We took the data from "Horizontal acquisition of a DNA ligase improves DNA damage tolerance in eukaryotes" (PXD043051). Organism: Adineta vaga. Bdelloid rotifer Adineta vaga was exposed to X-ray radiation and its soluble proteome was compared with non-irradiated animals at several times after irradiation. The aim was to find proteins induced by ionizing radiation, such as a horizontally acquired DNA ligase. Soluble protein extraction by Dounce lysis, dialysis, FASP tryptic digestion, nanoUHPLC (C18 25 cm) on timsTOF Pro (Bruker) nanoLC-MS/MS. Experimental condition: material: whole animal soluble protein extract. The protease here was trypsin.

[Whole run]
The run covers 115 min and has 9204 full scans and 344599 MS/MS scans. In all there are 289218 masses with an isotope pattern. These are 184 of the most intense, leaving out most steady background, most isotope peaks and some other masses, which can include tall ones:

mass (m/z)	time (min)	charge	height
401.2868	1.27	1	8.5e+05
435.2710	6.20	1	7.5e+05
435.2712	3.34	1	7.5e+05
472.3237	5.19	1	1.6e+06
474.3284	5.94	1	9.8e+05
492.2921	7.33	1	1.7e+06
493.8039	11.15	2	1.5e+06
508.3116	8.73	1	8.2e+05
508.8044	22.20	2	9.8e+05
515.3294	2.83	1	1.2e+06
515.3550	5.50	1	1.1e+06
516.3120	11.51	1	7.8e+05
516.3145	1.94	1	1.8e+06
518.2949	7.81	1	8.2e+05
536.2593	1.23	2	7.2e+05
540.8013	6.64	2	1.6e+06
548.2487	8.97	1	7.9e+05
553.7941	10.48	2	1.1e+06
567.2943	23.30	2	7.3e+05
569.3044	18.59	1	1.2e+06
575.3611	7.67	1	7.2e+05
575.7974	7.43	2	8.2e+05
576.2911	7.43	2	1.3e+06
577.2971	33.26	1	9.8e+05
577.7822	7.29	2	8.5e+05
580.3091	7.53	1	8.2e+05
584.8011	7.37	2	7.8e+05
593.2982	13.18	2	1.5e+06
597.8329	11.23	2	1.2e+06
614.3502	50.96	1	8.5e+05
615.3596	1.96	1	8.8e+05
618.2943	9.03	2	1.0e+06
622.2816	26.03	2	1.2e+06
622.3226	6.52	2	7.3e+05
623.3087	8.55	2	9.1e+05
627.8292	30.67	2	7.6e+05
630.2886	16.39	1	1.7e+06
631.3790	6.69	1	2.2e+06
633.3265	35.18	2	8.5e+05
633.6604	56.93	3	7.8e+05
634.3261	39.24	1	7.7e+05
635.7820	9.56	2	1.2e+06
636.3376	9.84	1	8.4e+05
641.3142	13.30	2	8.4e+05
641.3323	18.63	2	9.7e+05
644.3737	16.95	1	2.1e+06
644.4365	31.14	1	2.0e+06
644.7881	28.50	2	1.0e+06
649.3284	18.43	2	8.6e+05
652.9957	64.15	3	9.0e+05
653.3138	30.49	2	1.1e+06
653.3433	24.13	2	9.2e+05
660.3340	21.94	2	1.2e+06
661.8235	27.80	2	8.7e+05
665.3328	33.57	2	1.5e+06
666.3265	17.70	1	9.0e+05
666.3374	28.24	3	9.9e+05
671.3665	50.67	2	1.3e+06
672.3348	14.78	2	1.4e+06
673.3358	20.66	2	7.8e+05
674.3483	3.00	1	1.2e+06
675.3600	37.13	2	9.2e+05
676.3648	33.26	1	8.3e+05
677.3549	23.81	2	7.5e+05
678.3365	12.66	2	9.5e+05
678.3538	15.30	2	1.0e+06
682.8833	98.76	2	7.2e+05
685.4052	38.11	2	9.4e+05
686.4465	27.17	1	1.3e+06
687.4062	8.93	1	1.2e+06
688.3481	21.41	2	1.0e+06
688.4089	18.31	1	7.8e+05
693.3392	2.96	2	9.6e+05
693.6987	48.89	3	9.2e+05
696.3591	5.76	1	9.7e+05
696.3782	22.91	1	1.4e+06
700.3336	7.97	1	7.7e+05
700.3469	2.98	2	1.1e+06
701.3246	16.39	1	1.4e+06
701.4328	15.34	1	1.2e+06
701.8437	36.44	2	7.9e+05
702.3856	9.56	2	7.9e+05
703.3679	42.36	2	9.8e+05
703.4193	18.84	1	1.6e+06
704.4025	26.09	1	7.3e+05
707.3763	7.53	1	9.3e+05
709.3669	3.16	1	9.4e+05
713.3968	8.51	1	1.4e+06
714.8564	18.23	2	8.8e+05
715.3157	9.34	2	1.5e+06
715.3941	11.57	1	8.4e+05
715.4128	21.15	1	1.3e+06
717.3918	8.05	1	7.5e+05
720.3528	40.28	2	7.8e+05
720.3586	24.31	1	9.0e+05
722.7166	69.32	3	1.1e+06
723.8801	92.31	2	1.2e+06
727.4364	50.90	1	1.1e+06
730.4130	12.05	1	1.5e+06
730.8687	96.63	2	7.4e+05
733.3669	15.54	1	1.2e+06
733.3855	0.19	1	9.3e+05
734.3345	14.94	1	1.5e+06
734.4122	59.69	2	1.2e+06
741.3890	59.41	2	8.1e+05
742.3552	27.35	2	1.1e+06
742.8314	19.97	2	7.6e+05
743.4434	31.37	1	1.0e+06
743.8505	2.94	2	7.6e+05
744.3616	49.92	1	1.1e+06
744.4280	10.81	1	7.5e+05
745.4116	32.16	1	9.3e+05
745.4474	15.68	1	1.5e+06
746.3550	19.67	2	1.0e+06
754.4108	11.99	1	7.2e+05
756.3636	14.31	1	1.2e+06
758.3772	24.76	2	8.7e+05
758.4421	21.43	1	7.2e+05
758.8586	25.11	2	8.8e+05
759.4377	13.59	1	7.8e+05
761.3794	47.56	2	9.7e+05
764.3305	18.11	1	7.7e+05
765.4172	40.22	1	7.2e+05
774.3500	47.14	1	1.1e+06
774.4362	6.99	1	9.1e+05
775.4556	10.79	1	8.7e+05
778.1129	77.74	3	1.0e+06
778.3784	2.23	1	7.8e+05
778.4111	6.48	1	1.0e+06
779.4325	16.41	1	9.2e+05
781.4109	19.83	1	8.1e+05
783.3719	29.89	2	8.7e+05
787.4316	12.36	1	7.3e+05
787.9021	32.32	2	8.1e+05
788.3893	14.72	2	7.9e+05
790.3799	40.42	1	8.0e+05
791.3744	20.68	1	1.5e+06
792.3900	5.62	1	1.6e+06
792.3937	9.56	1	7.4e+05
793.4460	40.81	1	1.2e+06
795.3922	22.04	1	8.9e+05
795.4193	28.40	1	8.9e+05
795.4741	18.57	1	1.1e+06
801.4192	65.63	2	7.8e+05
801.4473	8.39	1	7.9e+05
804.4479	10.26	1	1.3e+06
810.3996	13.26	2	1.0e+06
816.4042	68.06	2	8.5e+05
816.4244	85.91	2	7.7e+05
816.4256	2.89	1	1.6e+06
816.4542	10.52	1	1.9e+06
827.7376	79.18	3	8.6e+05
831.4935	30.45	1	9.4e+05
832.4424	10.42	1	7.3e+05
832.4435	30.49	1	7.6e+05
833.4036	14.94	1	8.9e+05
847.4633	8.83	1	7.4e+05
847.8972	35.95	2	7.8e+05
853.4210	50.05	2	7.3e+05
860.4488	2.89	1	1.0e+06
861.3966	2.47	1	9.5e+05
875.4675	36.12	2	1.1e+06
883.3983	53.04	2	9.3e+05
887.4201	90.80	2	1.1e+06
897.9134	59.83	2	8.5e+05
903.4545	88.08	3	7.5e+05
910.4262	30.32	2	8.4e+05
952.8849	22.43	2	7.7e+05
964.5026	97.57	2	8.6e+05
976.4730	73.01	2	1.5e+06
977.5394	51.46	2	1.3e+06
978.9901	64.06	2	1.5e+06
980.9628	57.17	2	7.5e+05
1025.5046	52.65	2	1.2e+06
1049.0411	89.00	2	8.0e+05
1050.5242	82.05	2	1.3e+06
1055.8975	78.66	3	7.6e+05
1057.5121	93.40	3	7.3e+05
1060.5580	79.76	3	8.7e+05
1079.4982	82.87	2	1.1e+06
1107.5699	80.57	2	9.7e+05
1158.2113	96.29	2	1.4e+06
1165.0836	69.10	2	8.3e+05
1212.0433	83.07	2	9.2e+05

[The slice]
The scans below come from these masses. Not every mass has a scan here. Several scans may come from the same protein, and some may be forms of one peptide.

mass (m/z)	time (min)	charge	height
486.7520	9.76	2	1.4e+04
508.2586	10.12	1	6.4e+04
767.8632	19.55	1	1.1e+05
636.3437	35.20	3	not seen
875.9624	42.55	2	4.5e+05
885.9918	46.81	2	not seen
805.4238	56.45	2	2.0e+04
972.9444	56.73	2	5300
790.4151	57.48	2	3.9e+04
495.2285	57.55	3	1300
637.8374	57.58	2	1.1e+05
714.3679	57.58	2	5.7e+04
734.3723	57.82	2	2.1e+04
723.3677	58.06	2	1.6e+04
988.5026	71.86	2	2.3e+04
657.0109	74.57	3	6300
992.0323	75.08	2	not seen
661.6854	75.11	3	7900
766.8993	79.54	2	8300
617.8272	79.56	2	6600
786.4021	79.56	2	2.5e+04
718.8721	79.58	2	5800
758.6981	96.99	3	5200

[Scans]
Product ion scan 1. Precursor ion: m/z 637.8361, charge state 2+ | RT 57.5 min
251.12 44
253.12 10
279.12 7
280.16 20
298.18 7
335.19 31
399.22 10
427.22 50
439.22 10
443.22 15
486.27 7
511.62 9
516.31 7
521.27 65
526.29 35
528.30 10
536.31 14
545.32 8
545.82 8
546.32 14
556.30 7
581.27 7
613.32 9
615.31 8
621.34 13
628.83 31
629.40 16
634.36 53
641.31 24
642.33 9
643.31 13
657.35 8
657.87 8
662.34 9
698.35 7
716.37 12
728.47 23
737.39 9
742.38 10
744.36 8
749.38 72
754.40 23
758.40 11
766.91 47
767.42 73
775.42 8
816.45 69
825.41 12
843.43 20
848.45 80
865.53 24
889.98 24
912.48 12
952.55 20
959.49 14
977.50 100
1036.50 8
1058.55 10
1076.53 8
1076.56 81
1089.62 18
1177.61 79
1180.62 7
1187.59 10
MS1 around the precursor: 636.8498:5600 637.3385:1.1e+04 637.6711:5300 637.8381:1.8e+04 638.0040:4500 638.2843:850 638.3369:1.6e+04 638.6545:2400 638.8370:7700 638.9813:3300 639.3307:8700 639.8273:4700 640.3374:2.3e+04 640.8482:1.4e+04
Candidates:
* PTVEVDLWTSK, 99%
Labelled peaks: 335.19 y3 | 521.27 y4 | 634.36 y5 | 749.38 y6 | 848.45 y7 | 977.50 y8 | 1076.56 y9 | 1177.61 y10 | 298.18 b3 | 427.22 b4 | 526.29 b5 | 641.31 b6 | 754.40 b7 | 959.49 y8-H2O | 1058.55 y9-H2O | 280.16 b3-H2O | 399.22 a4 | 613.32 a6 | 628.83 p-H2O++ | 443.22 internal VEVD

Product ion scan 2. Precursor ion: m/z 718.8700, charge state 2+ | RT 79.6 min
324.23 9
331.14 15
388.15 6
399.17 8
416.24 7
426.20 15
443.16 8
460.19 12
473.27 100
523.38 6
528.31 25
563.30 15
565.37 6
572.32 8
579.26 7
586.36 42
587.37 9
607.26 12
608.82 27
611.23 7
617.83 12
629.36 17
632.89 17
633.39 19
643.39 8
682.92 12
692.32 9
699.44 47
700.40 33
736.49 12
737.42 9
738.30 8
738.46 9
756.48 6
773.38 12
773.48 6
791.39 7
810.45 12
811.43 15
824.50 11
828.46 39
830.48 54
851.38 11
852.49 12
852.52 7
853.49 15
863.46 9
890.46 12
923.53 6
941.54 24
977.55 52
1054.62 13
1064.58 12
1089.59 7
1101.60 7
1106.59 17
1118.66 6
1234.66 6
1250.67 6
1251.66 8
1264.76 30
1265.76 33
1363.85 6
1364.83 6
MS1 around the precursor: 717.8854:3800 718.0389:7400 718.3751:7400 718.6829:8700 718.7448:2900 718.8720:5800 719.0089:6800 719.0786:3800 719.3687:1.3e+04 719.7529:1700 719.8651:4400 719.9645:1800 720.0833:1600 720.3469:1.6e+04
Candidates:
* AMQEFMLLPTGAK, 99%
Labelled peaks: 473.27 y5 | 586.36 y6 | 699.44 y7 | 830.48 y8 | 977.55 y9 | 1106.59 y10 | 1234.66 y11 | 617.83 y11++ | 331.14 b3 | 460.19 b4 | 607.26 b5 | 738.30 b6 | 851.38 b7 | 608.82 y11-H2O++ | 443.16 b4-NH3 | 579.26 a5 | 324.23 internal LLP

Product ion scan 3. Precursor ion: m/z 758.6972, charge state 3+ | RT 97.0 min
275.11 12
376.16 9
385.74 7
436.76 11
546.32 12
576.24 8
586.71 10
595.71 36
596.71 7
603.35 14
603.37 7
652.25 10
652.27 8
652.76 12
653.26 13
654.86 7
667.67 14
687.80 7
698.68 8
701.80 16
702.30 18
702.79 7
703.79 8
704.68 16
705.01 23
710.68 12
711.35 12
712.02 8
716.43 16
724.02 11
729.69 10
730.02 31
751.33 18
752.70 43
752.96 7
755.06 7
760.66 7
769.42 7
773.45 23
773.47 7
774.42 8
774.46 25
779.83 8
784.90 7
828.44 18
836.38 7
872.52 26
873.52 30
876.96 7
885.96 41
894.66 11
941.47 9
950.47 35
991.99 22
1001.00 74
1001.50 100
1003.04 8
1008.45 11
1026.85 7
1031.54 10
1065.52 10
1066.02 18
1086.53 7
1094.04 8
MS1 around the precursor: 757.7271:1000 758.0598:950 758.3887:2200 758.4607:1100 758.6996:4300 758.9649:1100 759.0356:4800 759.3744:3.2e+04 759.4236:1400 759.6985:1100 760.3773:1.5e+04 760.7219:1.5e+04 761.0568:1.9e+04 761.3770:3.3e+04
Candidates:
* SGETEDSFIADLVVGLGTGQIK with a calcium ion in place of two protons (+37.947 Da) (unlocalised), 90%
Labelled peaks: 546.32 y5 | 603.35 y6 | 716.43 y7 | 773.45 y8 | 872.52 y9 | 436.76 y9++ | 654.86 y13++ | 828.44 y16++ | 885.96 y17++ | 950.47 y18++ | 1001.00 y19++ | 667.67 y19+++ | 1065.52 y20++ | 710.68 y20+++ | 1094.04 y21++ | 729.69 y21+++ | 876.96 y17-H2O++ | 941.47 y18-H2O++ | 991.99 y19-H2O++ | 752.70 p-H2O+++ | 1001.50 y19++ isotope | 1066.02 y20++ isotope

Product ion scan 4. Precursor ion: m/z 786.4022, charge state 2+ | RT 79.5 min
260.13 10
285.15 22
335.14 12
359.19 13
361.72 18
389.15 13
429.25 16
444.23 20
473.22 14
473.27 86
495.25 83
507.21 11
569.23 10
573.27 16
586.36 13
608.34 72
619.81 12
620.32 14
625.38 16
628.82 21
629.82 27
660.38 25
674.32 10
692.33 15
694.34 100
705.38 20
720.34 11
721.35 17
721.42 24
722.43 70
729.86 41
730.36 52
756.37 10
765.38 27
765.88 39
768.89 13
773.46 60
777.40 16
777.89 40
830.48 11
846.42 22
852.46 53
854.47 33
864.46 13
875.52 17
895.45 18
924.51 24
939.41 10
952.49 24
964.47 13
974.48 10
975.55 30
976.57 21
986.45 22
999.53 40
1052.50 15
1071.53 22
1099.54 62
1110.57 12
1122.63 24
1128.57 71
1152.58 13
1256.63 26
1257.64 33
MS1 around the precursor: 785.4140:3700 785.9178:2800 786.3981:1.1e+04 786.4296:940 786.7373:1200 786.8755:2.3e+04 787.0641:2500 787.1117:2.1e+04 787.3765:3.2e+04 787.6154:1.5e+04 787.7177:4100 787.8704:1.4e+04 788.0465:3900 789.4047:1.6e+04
Candidates: no confident match

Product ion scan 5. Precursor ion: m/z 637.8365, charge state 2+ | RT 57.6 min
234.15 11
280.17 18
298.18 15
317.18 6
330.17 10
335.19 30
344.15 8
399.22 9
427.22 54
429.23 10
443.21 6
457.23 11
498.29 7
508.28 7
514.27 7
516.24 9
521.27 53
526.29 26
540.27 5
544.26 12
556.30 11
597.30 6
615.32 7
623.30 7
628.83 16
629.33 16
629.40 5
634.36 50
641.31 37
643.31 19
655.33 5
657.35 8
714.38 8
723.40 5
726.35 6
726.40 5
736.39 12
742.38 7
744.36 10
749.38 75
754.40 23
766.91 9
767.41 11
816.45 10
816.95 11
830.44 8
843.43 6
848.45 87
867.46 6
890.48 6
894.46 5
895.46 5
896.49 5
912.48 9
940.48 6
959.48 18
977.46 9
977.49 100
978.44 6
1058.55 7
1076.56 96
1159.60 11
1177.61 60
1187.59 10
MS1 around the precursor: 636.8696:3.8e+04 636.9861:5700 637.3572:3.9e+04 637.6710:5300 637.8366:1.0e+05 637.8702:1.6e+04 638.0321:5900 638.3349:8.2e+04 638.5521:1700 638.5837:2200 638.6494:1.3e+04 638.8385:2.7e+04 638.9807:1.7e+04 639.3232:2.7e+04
Same precursor as scan 1 and at about the same time. The peaks in common include scan 1's y3, y4, y5, y6, y7, y8, y9 and y10.
Candidates:
* PTVEVDLWTSK, 99%
Labelled peaks: 234.15 y2 | 335.19 y3 | 521.27 y4 | 634.36 y5 | 749.38 y6 | 848.45 y7 | 977.49 y8 | 1076.56 y9 | 1177.61 y10 | 298.18 b3 | 427.22 b4 | 526.29 b5 | 641.31 b6 | 754.40 b7 | 940.48 b8 | 317.18 y3-H2O | 830.44 y7-H2O | 959.48 y8-H2O | 1058.55 y9-H2O | 1159.60 y10-H2O | 280.17 b3-H2O | 508.28 b5-H2O | 623.30 b6-H2O | 736.39 b7-H2O | 399.22 a4 | 498.29 a5 | 912.48 a8 | 628.83 p-H2O++ | 330.17 internal TVE | 344.15 internal EVD | 429.23 internal TVEV | 443.21 internal VEVD | 457.23 internal EVDL | 514.27 internal VDLW | 516.24 internal DLWT | 629.33 p-H2O++ isotope

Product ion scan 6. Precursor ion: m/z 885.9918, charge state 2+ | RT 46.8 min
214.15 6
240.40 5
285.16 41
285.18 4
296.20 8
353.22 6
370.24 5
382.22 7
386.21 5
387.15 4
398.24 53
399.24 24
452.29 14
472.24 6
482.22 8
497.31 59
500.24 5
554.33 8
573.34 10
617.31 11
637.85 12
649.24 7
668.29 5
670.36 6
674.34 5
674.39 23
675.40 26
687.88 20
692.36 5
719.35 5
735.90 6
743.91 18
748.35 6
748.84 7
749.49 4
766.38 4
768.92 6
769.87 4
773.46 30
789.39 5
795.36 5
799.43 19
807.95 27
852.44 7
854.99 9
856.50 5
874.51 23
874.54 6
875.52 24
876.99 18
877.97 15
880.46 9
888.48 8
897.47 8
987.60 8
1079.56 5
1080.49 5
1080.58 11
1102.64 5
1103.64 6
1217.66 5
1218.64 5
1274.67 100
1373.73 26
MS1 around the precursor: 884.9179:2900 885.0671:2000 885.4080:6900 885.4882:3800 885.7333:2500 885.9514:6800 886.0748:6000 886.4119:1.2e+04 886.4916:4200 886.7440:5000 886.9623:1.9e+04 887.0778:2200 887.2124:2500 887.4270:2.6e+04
Candidates:
* GVQLVGDDLTVTNVK[Carbamidomethyl]R, 70%
* other, 30%
Labelled peaks: 573.34 y4 | 674.39 y5 | 773.46 y6 | 874.51 y7 | 987.60 y8 | 1102.64 y9 | 1217.66 y10 | 1274.67 y11 | 637.85 y11++ | 1373.73 y12 | 743.91 y13++ | 807.95 y14++ | 285.16 b3 | 398.24 b4 | 497.31 b5 | 554.33 b6 | 897.47 b9 | 856.50 y7-H2O | 799.43 y14-NH3++ | 766.38 b8-H2O | 1079.56 b11-H2O | 876.99 p-H2O++ | 387.15 internal VGDD | 399.24 internal NVK[Carbamidomethyl] | 875.52 y7 isotope | 1103.64 y9 isotope

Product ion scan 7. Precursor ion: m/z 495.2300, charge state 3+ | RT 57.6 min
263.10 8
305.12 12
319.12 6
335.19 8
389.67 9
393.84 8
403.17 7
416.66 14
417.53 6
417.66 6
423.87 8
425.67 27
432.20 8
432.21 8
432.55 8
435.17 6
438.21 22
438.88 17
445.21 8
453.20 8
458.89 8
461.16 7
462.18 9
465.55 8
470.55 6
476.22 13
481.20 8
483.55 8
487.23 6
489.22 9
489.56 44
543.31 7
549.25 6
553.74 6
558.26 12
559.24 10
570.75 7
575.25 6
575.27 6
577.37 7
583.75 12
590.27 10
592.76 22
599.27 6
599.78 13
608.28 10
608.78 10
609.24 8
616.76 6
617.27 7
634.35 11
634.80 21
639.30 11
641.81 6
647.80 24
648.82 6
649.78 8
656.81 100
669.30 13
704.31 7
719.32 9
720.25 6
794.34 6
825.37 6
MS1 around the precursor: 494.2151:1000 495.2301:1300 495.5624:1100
Candidates:
* GNPTVEVDLWTSK with a calcium ion in place of two protons (+37.947 Da) (unlocalised), 30%
* other, 70%
Labelled peaks: 335.19 y3 | 634.35 y5 | 608.28 y10++ | 656.81 y11++ | 438.21 y11+++ | 476.22 y12+++ | 549.25 y9-NH3++ | 599.27 y10-H2O++ | 647.80 y11-H2O++ | 489.22 p-H2O+++ | 489.56 p-NH3+++ | 608.78 y10++ isotope

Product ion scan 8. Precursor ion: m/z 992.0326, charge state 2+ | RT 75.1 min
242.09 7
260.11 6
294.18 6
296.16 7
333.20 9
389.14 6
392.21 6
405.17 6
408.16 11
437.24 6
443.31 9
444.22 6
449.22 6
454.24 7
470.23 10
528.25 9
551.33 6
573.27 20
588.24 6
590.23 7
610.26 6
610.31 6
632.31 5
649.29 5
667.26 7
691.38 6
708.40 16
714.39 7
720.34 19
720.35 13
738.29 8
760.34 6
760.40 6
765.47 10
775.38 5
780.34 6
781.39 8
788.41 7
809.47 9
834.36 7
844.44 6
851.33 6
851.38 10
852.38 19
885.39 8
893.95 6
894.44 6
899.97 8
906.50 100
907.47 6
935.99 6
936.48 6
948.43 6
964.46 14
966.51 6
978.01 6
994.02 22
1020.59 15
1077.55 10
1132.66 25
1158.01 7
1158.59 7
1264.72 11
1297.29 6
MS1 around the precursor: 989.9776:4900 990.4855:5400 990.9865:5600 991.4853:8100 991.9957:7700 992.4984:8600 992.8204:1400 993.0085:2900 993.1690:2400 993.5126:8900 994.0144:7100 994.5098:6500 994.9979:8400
Candidates:
* LAMQEFMLLPTGAK[Carbamidomethyl]TFK, 70%
* other, 30%
Labelled peaks: 294.18 y2 | 708.40 y6 | 809.47 y7 | 906.50 y8 | 1132.66 y10 | 899.97 y15++ | 444.22 b4 | 573.27 b5 | 720.34 b6 | 851.38 b7 | 964.46 b8 | 1077.55 b9 | 691.38 y6-NH3 | 834.36 b7-NH3 | 405.17 internal QEF | 408.16 internal EFM

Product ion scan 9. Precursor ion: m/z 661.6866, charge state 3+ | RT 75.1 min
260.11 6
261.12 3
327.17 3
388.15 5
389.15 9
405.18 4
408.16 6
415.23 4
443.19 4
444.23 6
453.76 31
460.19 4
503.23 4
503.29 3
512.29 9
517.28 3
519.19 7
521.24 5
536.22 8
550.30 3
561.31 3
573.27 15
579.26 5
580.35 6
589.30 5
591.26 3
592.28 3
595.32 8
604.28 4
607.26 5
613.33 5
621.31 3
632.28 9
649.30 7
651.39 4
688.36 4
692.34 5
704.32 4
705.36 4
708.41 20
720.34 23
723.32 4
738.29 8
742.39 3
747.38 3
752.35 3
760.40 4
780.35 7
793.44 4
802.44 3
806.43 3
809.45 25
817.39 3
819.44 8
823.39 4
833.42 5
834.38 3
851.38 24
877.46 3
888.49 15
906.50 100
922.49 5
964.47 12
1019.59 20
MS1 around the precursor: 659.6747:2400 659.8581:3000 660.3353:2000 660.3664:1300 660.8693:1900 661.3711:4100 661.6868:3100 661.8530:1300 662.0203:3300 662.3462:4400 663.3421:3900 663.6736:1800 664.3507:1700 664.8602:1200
Candidates:
* LAMQEFMLLPTGAK[Carbamidomethyl]TFK, 65%
* LAMQEFMLLPTGAKTFK[Carbamidomethyl], 5%
* other, 30%
Too few site-determining ions to place the modification firmly.
Labelled peaks, taking the likeliest candidate: 580.35 y4 | 651.39 y5 | 708.41 y6 | 809.45 y7 | 906.50 y8 | 453.76 y8++ | 1019.59 y9 | 444.23 b4 | 573.27 b5 | 720.34 b6 | 851.38 b7 | 964.47 b8 | 888.49 y8-H2O | 692.34 a6 | 823.39 a7 | 260.11 internal MQ | 327.17 internal PTGA | 389.15 internal MQE | 405.18 internal QEF | 408.16 internal EFM | 460.19 internal AMQE | 512.29 internal PTGAK[Carbamidomethyl] | 521.24 internal EFML | 536.22 internal MQEF | 613.33 internal PTGAK[Carbamidomethyl]T

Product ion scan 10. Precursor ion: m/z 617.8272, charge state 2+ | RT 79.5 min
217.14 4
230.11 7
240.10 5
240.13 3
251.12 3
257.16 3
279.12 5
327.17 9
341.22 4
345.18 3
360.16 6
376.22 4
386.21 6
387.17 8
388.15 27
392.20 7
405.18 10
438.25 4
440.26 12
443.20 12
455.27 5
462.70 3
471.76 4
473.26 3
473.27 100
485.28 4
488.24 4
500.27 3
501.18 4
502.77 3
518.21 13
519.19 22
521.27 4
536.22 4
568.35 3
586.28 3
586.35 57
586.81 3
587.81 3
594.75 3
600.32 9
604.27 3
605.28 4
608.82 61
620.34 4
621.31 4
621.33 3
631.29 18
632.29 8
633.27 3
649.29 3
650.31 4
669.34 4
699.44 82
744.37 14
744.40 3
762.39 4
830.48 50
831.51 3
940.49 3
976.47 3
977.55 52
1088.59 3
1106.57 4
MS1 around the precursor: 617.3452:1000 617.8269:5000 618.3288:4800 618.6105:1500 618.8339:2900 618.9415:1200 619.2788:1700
Compared with scan 2, this peptide measures about 202.09 Da lighter. The two peak together, so the shorter may have broken off the longer in the ion source. The peaks in common include that scan's y5, y6, y7, y8, y9 and y10. Shifted by that mass: scan 2's b5 to 405.18 (b3 here), b6 to 536.22 (b4 here), b7 to 649.29 (b5 here).
Candidates:
* QEFMLLPTGAK, 99%
Labelled peaks: 376.22 y4 | 473.27 y5 | 586.35 y6 | 699.44 y7 | 830.48 y8 | 977.55 y9 | 1106.57 y10 | 405.18 b3 | 536.22 b4 | 649.29 b5 | 762.39 b6 | 257.16 y3-H2O | 568.35 y6-H2O | 341.22 y7-H2O++ | 1088.59 y10-H2O | 240.10 b2-H2O | 387.17 b3-H2O | 388.15 b3-NH3 | 518.21 b4-H2O | 519.19 b4-NH3 | 631.29 b5-H2O | 632.29 b5-NH3 | 744.37 b6-H2O | 230.11 a2 | 621.31 a5 | 608.82 p-H2O++ | 251.12 internal FM-CO | 279.12 internal FM | 327.17 internal PTGA | 392.20 internal FML | 455.27 internal MLLP

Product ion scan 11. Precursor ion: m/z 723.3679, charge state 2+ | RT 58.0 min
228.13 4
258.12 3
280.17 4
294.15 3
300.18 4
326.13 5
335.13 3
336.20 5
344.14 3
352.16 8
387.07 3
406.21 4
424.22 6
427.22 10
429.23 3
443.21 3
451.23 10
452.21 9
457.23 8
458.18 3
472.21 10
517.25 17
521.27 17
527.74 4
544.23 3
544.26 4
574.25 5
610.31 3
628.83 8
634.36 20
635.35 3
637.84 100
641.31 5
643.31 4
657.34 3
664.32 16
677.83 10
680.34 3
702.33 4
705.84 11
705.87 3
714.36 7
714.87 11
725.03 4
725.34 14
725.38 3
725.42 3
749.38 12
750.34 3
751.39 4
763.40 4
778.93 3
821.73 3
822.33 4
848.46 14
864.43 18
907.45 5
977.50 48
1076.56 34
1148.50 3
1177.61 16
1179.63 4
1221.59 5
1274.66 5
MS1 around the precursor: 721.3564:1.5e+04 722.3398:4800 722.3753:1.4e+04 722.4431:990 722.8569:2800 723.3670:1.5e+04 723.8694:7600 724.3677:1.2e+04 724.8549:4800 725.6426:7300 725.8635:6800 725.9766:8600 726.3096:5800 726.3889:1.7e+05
Compared with scan 5, the neutral mass is about 171.06 Da heavier. The peaks in common include that scan's y4, y5, y6, y7, y8, y9 and y10.
Candidates:
* GNPTVEVDLWTSK, 99%
Labelled peaks: 521.27 y4 | 634.36 y5 | 749.38 y6 | 848.46 y7 | 977.50 y8 | 1076.56 y9 | 1177.61 y10 | 1274.66 y11 | 637.84 y11++ | 628.83 y11-H2O++ | 352.16 b4-H2O | 451.23 b5-H2O | 452.21 b5-NH3 | 907.45 b9-H2O | 714.36 p-H2O++ | 714.87 p-NH3++ | 326.13 internal EVD-H2O | 344.14 internal EVD | 427.22 internal PTVE | 443.21 internal VEVD | 457.23 internal EVDL | 641.31 internal PTVEVD

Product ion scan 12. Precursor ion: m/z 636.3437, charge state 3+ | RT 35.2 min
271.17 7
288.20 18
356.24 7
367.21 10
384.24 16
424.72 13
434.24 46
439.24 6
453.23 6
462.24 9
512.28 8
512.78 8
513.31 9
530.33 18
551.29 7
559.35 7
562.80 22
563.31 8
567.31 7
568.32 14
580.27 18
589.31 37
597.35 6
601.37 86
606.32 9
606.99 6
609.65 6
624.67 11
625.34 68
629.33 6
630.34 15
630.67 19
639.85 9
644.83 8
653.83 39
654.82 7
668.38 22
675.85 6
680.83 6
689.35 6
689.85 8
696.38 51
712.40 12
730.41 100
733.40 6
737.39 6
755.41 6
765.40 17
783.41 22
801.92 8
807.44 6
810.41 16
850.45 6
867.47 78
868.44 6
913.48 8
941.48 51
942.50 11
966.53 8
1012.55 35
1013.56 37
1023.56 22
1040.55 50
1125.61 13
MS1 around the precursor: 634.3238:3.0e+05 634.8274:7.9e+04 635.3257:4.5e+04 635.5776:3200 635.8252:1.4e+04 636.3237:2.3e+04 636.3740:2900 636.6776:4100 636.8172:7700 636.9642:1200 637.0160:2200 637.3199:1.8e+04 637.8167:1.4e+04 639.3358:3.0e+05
Candidates:
* RAGVPSGASTGVHEALELR, 99%
Labelled peaks: 288.20 y2 | 530.33 y4 | 601.37 y5 | 730.41 y6 | 867.47 y7 | 434.24 y7++ | 966.53 y8 | 1023.56 y9 | 512.28 y9++ | 562.80 y10++ | 606.32 y11++ | 384.24 b4 | 568.32 b6 | 625.34 b7 | 696.38 b8 | 783.41 b9 | 941.48 b11 | 1040.55 b12 | 589.31 b13++ | 653.83 b14++ | 689.35 b15++ | 810.41 b17++ | 271.17 y2-NH3 | 513.31 y4-NH3 | 712.40 y6-H2O | 850.45 y7-NH3 | 367.21 b4-NH3 | 551.29 b6-NH3 | 765.40 b9-H2O | 462.24 b11-H2O++ | 644.83 b14-H2O++ | 680.83 b15-NH3++ | 737.39 b16-NH3++ | 356.24 a4 | 597.35 a7 | 668.38 a8 | 913.48 a11 | 1012.55 a12 | 630.34 p-H2O+++ | 630.67 p-NH3+++ | 512.78 y9++ isotope | 1013.56 a12 isotope

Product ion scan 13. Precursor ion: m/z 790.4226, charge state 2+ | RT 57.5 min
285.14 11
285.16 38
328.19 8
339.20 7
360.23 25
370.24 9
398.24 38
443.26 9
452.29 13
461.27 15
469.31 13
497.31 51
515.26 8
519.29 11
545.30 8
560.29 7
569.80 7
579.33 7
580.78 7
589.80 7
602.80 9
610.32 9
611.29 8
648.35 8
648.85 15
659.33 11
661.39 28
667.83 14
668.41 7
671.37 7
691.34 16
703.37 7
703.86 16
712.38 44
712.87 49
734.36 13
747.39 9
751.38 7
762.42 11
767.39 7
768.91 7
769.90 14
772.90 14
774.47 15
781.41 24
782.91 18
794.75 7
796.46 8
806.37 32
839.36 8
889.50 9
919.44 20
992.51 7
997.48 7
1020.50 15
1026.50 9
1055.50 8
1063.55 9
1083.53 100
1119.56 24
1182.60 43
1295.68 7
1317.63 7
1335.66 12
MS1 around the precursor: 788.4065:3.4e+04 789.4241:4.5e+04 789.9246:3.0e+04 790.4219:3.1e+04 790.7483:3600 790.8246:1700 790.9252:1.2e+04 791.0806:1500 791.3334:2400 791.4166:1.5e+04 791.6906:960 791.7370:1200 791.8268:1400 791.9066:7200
Candidates:
* GVQLVGDDLTVTNVK + a sodium ion in place of a proton (+21.982 Da) (site open), 90%
Labelled peaks: 360.23 y3 | 461.27 y4 | 661.39 y6 | 774.47 y7 | 889.50 y8 | 1026.50 y9 | 1083.53 y10 | 1182.60 y11 | 1295.68 y12 | 648.35 y12++ | 712.38 y13++ | 285.16 b3 | 398.24 b4 | 497.31 b5 | 691.34 b7 | 806.37 b8 | 919.44 b9 | 1020.50 b10 | 1119.56 b11 | 443.26 y4-H2O | 703.37 y13-H2O++ | 703.86 y13-NH3++ | 1317.63 b13-NH3 | 370.24 a4 | 469.31 a5 | 992.51 a10 | 781.41 p-H2O++ | 712.87 y13++ isotope

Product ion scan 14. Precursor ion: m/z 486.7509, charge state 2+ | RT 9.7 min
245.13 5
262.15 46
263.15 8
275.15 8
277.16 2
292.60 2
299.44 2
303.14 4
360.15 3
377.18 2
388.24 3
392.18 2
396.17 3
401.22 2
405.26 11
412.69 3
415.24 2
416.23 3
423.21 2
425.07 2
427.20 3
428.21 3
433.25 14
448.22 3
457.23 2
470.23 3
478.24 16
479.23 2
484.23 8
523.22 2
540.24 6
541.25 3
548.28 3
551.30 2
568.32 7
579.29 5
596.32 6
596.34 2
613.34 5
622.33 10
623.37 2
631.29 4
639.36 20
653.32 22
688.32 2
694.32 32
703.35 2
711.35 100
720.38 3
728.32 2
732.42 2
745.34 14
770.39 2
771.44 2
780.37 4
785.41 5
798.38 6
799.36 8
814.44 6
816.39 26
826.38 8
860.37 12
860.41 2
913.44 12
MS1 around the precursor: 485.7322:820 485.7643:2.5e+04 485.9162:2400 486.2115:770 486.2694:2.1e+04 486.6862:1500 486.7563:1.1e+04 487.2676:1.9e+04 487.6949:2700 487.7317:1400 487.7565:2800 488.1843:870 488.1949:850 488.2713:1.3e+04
Candidates:
* RYIYDSR, 99%
Labelled peaks: 262.15 y2 | 377.18 y3 | 540.24 y4 | 653.32 y5 | 816.39 y6 | 433.25 b3 | 596.32 b4 | 711.35 b5 | 798.38 b6 | 245.13 y2-NH3 | 360.15 y3-NH3 | 523.22 y4-NH3 | 799.36 y6-NH3 | 303.14 b2-NH3 | 415.24 b3-H2O | 416.23 b3-NH3 | 579.29 b4-NH3 | 694.32 b5-NH3 | 780.37 b6-H2O | 405.26 a3 | 568.32 a4 | 770.39 a6 | 478.24 p-NH3++ | 392.18 internal IYD

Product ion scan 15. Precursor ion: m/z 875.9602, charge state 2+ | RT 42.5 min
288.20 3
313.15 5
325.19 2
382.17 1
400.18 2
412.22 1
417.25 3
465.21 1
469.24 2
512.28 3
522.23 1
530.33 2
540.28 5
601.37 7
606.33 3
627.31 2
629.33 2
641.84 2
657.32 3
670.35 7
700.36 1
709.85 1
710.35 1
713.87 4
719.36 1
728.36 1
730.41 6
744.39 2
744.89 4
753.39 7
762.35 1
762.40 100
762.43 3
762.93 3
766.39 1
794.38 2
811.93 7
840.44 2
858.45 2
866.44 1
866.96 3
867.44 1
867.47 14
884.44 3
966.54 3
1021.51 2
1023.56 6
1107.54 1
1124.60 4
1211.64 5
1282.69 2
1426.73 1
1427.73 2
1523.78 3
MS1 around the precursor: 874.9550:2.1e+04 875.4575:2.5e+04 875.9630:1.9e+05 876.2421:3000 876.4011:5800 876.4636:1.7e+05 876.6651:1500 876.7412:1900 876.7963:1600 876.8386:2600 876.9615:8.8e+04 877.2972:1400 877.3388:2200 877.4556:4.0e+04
Relative to scan 12, this peptide measures about 156.10 Da lighter. Recurring here: scan 12's y4, y5, y6, y7, y8, y9, y9++ and y11++. Moved by the same mass: that scan's b6 to 412.22 (b5 here), b7 to 469.24 (b6 here), b8 to 540.28 (b7 here), b9 to 627.31 (b8 here), b12 to 884.44 (b11 here).
Candidates:
* AGVPSGASTGVHEALELR, 99%
Labelled peaks: 288.20 y2 | 417.25 y3 | 530.33 y4 | 601.37 y5 | 730.41 y6 | 867.47 y7 | 966.54 y8 | 1023.56 y9 | 512.28 y9++ | 1124.60 y10 | 1211.64 y11 | 606.33 y11++ | 1282.69 y12 | 641.84 y12++ | 670.35 y13++ | 1426.73 y14 | 713.87 y14++ | 1523.78 y15 | 762.40 y15++ | 811.93 y16++ | 840.44 y17++ | 325.19 b4 | 412.22 b5 | 469.24 b6 | 540.28 b7 | 627.31 b8 | 728.36 b9 | 884.44 b11 | 1021.51 b12 | 753.39 y15-H2O++ | 710.35 b9-H2O | 866.44 b11-H2O | 866.96 p-H2O++ | 867.44 p-NH3++ | 313.15 internal PSGA | 400.18 internal PSGAS | 1427.73 y14 isotope

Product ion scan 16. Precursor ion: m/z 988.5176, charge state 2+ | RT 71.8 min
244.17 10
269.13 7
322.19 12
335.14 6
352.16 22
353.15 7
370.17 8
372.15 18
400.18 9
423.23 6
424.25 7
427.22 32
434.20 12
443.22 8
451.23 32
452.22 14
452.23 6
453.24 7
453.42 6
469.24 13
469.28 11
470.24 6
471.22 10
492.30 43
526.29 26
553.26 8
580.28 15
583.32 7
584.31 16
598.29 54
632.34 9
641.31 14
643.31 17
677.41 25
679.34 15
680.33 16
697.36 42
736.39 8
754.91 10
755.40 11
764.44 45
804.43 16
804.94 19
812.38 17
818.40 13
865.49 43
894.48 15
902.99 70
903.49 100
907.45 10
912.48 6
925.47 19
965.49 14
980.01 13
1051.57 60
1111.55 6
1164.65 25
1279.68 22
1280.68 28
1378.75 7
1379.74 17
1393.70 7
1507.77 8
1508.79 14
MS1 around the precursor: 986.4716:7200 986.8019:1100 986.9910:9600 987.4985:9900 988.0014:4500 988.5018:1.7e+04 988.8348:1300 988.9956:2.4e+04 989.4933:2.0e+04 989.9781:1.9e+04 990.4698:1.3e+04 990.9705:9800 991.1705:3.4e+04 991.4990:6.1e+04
Relative to scan 11, the neutral mass is about 530.30 Da heavier. Shifted by that mass, divided by the ion's charge: scan 11's y4 to 1051.57 (y8 here), y5 to 1164.65 (y9 here), y6 to 1279.68 (y10 here), y7 to 1378.75 (y11 here), y11++ to 902.99 (y15++ here).
Candidates:
* GNPTVEVDLWTSK[Carbamidomethyl]GLFR, 75%
* other, 25%
Labelled peaks: 322.19 y2 | 492.30 y4 | 677.41 y5 | 764.44 y6 | 865.49 y7 | 1051.57 y8 | 526.29 y8++ | 1164.65 y9 | 1279.68 y10 | 1378.75 y11 | 902.99 y15++ | 269.13 b3 | 370.17 b4 | 469.24 b5 | 598.29 b6 | 697.36 b7 | 812.38 b8 | 925.47 b9 | 1111.55 b10 | 894.48 y15-NH3++ | 352.16 b4-H2O | 353.15 b4-NH3 | 451.23 b5-H2O | 452.22 b5-NH3 | 580.28 b6-H2O | 679.34 b7-H2O | 680.33 b7-NH3 | 907.45 b9-H2O | 980.01 p-NH3++ | 427.22 internal PTVE | 641.31 internal PTVEVD | 903.49 y15++ isotope | 1280.68 y10 isotope

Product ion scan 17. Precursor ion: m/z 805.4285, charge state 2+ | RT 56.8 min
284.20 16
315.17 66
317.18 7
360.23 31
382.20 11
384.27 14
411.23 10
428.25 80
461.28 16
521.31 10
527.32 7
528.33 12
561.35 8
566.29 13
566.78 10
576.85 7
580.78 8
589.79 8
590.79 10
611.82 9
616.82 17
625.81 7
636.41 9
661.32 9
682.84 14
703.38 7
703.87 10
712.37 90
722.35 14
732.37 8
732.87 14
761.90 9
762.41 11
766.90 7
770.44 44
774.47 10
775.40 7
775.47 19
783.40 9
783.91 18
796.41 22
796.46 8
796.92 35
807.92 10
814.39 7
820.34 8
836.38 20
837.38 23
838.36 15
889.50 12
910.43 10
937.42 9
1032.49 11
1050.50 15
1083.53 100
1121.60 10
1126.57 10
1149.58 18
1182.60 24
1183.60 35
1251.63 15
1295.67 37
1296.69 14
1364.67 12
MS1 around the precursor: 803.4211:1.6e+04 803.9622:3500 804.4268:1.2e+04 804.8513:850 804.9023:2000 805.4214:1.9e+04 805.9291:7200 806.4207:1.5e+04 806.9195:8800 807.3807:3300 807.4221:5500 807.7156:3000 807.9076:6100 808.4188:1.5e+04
Candidates:
* SVQLVGDDLTVTNVK plus a sodium ion in place of a proton (+21.982 Da), site not determined, 90%
Labelled peaks: 360.23 y3 | 461.28 y4 | 774.47 y7 | 889.50 y8 | 1083.53 y10 | 1182.60 y11 | 1295.67 y12 | 712.37 y13++ | 761.90 y14++ | 315.17 b3 | 428.25 b4 | 527.32 b5 | 836.38 b8 | 1050.50 b10 | 1149.58 b11 | 1364.67 b13 | 703.38 y13-H2O++ | 703.87 y13-NH3++ | 411.23 b4-NH3 | 1032.49 b10-H2O | 796.41 p-H2O++ | 796.92 p-NH3++ | 762.41 y14++ isotope | 1183.60 y11 isotope

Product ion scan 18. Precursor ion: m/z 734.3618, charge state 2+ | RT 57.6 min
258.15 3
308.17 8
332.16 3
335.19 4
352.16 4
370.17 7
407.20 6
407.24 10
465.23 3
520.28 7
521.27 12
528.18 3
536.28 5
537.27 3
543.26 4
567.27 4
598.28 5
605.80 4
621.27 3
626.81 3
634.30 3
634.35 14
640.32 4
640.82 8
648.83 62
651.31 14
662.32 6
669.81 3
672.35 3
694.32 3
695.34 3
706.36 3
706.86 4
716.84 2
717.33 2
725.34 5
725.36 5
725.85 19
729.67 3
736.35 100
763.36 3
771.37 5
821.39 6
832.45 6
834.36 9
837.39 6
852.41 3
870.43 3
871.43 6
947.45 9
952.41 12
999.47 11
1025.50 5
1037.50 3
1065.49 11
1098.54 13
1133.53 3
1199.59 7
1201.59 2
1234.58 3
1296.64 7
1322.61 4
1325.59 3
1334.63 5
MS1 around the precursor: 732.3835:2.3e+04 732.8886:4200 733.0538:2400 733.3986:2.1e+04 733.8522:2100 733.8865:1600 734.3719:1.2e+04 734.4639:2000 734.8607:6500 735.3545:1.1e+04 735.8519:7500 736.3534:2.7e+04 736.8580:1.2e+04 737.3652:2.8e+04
Relative to scan 11, this peptide measures about 21.99 Da heavier. Recurring here: scan 11's y4 and y5. Moved by the same mass: scan 11's y6 to 771.37, y7 to 870.43, y8 to 999.47, y9 to 1098.54, y10 to 1199.59.
Candidates:
* GNPTVEVDLWTSK with a sodium ion in place of a proton (+21.982 Da); the site is not settled, 90%
Labelled peaks: 335.19 y3 | 521.27 y4 | 634.35 y5 | 771.37 y6 | 870.43 y7 | 999.47 y8 | 1098.54 y9 | 1199.59 y10 | 1296.64 y11 | 648.83 y11++ | 370.17 b4 | 598.28 b6 | 834.36 b8 | 947.45 b9 | 1133.53 b10 | 1234.58 b11 | 640.32 y11-NH3++ | 352.16 b4-H2O | 725.36 p-H2O++ | 725.85 p-NH3++

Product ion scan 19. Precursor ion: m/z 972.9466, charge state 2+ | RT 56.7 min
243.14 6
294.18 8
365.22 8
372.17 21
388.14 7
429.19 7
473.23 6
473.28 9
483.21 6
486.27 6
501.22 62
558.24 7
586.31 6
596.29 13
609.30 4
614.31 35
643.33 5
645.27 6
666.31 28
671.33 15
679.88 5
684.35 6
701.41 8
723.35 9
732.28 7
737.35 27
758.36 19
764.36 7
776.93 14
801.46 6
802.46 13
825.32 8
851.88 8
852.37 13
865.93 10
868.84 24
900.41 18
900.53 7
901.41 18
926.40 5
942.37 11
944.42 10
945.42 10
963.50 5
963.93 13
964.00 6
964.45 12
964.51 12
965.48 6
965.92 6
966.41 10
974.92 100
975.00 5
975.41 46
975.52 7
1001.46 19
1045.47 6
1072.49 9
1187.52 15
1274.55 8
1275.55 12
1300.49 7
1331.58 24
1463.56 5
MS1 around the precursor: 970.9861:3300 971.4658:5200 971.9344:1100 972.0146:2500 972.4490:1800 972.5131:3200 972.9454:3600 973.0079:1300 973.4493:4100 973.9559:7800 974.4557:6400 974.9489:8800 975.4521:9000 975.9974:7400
Candidates:
* IEEELGSN[Deamidated]ATYAGEDAFK, 98%
Labelled peaks: 294.18 y2 | 365.22 y3 | 666.31 y6 | 737.35 y7 | 900.41 y8 | 1001.46 y9 | 1072.49 y10 | 1187.52 y11 | 1274.55 y12 | 1331.58 y13 | 851.88 y16++ | 243.14 b2 | 372.17 b3 | 501.22 b4 | 614.31 b5 | 671.33 b6 | 758.36 b7 | 944.42 b9 | 1045.47 b10 | 483.21 b4-H2O | 596.29 b5-H2O | 926.40 b9-H2O | 473.23 a4 | 586.31 a5 | 643.33 a6 | 963.93 p-H2O++ | 388.14 internal EEE | 852.37 y16++ isotope | 901.41 y8 isotope | 945.42 b9 isotope | 1275.55 y12 isotope

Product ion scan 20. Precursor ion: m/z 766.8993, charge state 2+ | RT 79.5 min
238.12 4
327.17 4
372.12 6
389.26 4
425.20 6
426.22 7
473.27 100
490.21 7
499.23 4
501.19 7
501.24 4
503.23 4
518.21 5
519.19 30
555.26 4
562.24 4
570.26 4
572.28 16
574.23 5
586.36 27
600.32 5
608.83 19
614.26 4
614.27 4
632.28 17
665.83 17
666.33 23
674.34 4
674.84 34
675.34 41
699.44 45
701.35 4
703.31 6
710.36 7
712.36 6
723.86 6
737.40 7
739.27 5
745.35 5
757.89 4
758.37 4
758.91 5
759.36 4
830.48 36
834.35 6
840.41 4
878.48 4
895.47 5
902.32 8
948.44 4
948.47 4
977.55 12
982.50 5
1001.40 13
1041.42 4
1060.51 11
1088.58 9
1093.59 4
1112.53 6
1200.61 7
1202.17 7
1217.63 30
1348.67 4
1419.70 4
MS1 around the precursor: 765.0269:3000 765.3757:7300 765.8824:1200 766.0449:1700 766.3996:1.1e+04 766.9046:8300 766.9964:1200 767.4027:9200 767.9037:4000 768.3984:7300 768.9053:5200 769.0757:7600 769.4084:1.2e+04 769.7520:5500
Compared with scan 2, the neutral mass is about 96.06 Da heavier. Shared peaks include that scan's y5, y6, y7, y8 and y9. Shifted by that mass: scan 2's b5 to 703.31 (b6 here), b6 to 834.35 (b7 here).
Candidates:
* LAMQ[Ammonia-loss]EFMLLPTGAK, 75%
* other, 25%
Labelled peaks: 473.27 y5 | 586.36 y6 | 699.44 y7 | 830.48 y8 | 977.55 y9 | 1217.63 y11 | 1348.67 y12 | 674.84 y12++ | 1419.70 y13 | 710.36 y13++ | 703.31 b6 | 834.35 b7 | 1060.51 b9 | 1088.58 y10-H2O | 1200.61 y11-NH3 | 600.32 y11-H2O++ | 665.83 y12-H2O++ | 666.33 y12-NH3++ | 701.35 y13-H2O++ | 757.89 p-H2O++ | 327.17 internal PTGA | 372.12 internal MQ[Ammonia-loss]E | 519.19 internal MQ[Ammonia-loss]EF | 675.34 y12++ isotope

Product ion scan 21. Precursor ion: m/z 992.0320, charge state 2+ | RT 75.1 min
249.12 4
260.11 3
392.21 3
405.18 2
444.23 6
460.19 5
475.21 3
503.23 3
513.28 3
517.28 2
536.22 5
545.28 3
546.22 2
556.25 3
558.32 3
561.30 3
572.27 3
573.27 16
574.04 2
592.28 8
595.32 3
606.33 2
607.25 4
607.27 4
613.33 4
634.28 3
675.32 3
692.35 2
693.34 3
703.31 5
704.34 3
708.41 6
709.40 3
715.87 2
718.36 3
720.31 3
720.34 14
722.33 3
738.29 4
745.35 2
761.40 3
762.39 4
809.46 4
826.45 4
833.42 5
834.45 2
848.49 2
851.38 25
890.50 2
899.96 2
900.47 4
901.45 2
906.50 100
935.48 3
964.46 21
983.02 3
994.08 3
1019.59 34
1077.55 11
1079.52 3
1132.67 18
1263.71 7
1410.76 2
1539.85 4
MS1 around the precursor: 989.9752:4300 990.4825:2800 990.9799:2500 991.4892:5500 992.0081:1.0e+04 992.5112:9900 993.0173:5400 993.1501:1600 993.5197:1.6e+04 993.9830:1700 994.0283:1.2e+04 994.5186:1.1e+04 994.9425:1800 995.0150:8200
Candidates:
* LAMQEFMLLPTGAK[Carbamidomethyl]TFK, 65%
* other, 35%
Labelled peaks: 708.41 y6 | 809.46 y7 | 906.50 y8 | 1019.59 y9 | 1132.67 y10 | 1263.71 y11 | 1410.76 y12 | 1539.85 y13 | 834.45 y14++ | 899.96 y15++ | 935.48 y16++ | 444.23 b4 | 573.27 b5 | 720.34 b6 | 851.38 b7 | 964.46 b8 | 1077.55 b9 | 761.40 y13-H2O++ | 556.25 b5-NH3 | 703.31 b6-NH3 | 983.02 p-H2O++ | 249.12 internal TF | 260.11 internal MQ | 405.18 internal QEF | 460.19 internal AMQE | 536.22 internal MQEF | 613.33 internal PTGAK[Carbamidomethyl]T

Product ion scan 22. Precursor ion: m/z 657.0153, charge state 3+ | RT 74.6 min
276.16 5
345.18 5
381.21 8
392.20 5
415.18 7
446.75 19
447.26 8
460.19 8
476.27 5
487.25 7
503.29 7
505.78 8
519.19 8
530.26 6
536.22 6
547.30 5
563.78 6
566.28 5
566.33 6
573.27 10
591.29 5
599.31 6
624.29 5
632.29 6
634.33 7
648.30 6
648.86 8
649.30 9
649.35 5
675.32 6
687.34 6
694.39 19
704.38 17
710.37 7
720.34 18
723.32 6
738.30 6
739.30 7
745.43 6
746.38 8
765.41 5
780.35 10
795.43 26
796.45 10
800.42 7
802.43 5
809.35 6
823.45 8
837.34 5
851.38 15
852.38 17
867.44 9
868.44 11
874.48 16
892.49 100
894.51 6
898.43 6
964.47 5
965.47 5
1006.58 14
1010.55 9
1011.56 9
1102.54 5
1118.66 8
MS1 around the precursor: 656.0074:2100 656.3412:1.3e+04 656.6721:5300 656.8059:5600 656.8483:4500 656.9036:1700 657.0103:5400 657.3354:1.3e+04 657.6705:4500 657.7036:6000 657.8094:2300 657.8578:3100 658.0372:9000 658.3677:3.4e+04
Candidates:
* LAMQEFMLLPTGAK[Carbamidomethyl]SFK, 90%
Labelled peaks: 381.21 y3 | 566.33 y4 | 694.39 y6 | 795.43 y7 | 892.49 y8 | 446.75 y8++ | 503.29 y9++ | 1118.66 y10 | 573.27 b5 | 720.34 b6 | 851.38 b7 | 964.47 b8 | 874.48 y8-H2O | 392.20 internal FML | 536.22 internal MQEF | 599.31 internal PTGAK[Carbamidomethyl]S | 965.47 b8 isotope

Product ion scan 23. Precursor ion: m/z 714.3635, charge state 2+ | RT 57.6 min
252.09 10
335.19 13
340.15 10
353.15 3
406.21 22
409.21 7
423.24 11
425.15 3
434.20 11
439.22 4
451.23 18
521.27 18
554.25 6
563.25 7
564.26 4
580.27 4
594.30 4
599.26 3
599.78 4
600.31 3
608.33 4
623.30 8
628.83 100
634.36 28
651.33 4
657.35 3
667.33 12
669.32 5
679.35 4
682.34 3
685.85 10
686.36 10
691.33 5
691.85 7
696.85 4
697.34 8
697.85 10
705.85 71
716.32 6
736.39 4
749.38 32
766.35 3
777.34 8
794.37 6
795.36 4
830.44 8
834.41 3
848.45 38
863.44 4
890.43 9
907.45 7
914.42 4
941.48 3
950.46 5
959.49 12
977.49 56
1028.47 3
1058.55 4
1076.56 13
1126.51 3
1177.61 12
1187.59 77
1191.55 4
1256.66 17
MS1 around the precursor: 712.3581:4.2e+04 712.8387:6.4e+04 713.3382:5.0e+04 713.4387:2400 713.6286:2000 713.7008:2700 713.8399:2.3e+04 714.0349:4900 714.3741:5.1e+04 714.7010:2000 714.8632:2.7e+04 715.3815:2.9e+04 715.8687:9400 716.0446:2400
Relative to scan 11, the neutral mass is about 18.01 Da lighter. Recurring here: that scan's y4, y5, y6, y7, y8 and y9. Moved by the same mass, divided by the ion's charge: that scan's y11 to 1256.66, y11++ to 628.83.
Candidates:
* GNPT[Dehydrated]VEVDLWTSK, 60%
* other, 40%
Labelled peaks: 335.19 y3 | 521.27 y4 | 634.36 y5 | 749.38 y6 | 848.45 y7 | 977.49 y8 | 1076.56 y9 | 1256.66 y11 | 628.83 y11++ | 685.85 y12++ | 451.23 b5 | 580.27 b6 | 679.35 b7 | 794.37 b8 | 907.45 b9 | 830.44 y7-H2O | 959.49 y8-H2O | 1058.55 y9-H2O | 434.20 b5-NH3 | 563.25 b6-NH3 | 777.34 b8-NH3 | 890.43 b9-NH3 | 423.24 a5 | 705.85 p-NH3++ | 409.21 internal PT[Dehydrated]VE | 623.30 internal PT[Dehydrated]VEVD | 686.36 y12++ isotope

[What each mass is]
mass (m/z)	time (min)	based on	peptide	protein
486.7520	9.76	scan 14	RYIYDSR	Enolase (A0A813ZLY1)
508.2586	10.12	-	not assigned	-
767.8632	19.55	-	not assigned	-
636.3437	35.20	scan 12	RAGVPSGASTGVHEALELR	Enolase (A0A813ZLY1)
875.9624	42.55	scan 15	AGVPSGASTGVHEALELR	Enolase (A0A813ZLY1)
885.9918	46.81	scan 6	GVQLVGDDLTVTNVK[Carbamidomethyl]R (uncertain)	a variant or close relative of Enolase (A0A813ZLY1), if the peptide is right
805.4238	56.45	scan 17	SVQLVGDDLTVTNVK with a sodium ion in place of a proton (+21.982 Da); the site is not settled	a variant or close relative of Enolase (A0A813ZLY1)
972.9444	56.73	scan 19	IEEELGSN[Deamidated]ATYAGEDAFK	a variant or close relative of Enolase (A0A813ZLY1)
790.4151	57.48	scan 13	GVQLVGDDLTVTNVK + a sodium ion in place of a proton (+21.982 Da) (site open)	a variant or close relative of Enolase (A0A813ZLY1)
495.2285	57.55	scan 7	GNPTVEVDLWTSK with a calcium ion in place of two protons (+37.947 Da) (unlocalised) (only a guess)	Enolase (A0A813ZLY1), if the peptide is right
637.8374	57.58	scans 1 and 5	PTVEVDLWTSK	Enolase (A0A813ZLY1)
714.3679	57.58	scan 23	GNPT[Dehydrated]VEVDLWTSK (uncertain)	Enolase (A0A813ZLY1), if the peptide is right
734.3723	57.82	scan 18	GNPTVEVDLWTSK and a sodium ion in place of a proton (+21.982 Da), position not fixed by the fragments	Enolase (A0A813ZLY1)
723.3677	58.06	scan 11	GNPTVEVDLWTSK	Enolase (A0A813ZLY1)
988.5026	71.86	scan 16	GNPTVEVDLWTSK[Carbamidomethyl]GLFR (uncertain)	Enolase (A0A813ZLY1), if the peptide is right
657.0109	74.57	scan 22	LAMQEFMLLPTGAK[Carbamidomethyl]SFK	a variant or close relative of Enolase (A0A813ZLY1)
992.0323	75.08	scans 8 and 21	LAMQEFMLLPTGAK[Carbamidomethyl]TFK (uncertain)	a variant or close relative of Enolase (A0A813ZLY1), if the peptide is right
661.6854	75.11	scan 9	LAMQEFMLLPTGAK[Carbamidomethyl]TFK (uncertain)	a variant or close relative of Enolase (A0A813ZLY1), if the peptide is right
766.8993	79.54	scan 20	LAMQ[Ammonia-loss]EFMLLPTGAK (uncertain)	a variant or close relative of Enolase (A0A813ZLY1), if the peptide is right
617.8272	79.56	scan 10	QEFMLLPTGAK	a variant or close relative of Enolase (A0A813ZLY1)
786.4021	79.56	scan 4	not assigned	-
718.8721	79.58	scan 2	AMQEFMLLPTGAK	a variant or close relative of Enolase (A0A813ZLY1)
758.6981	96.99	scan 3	SGETEDSFIADLVVGLGTGQIK + a calcium ion in place of two protons (+37.947 Da) (site open)	a variant or close relative of Enolase (A0A813ZLY1)

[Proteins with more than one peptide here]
- Scans 1, 2, 3, 5, 10, 11, 12, 13, 14, 15, 17, 18, 19 and 22: 12 peptides of Enolase (OKA104_LOCUS20160, A0A813ZLY1, Adineta steineri) or of its close relatives. Scans 6, 7, 8, 9, 16, 20, 21 and 23 may belong here too.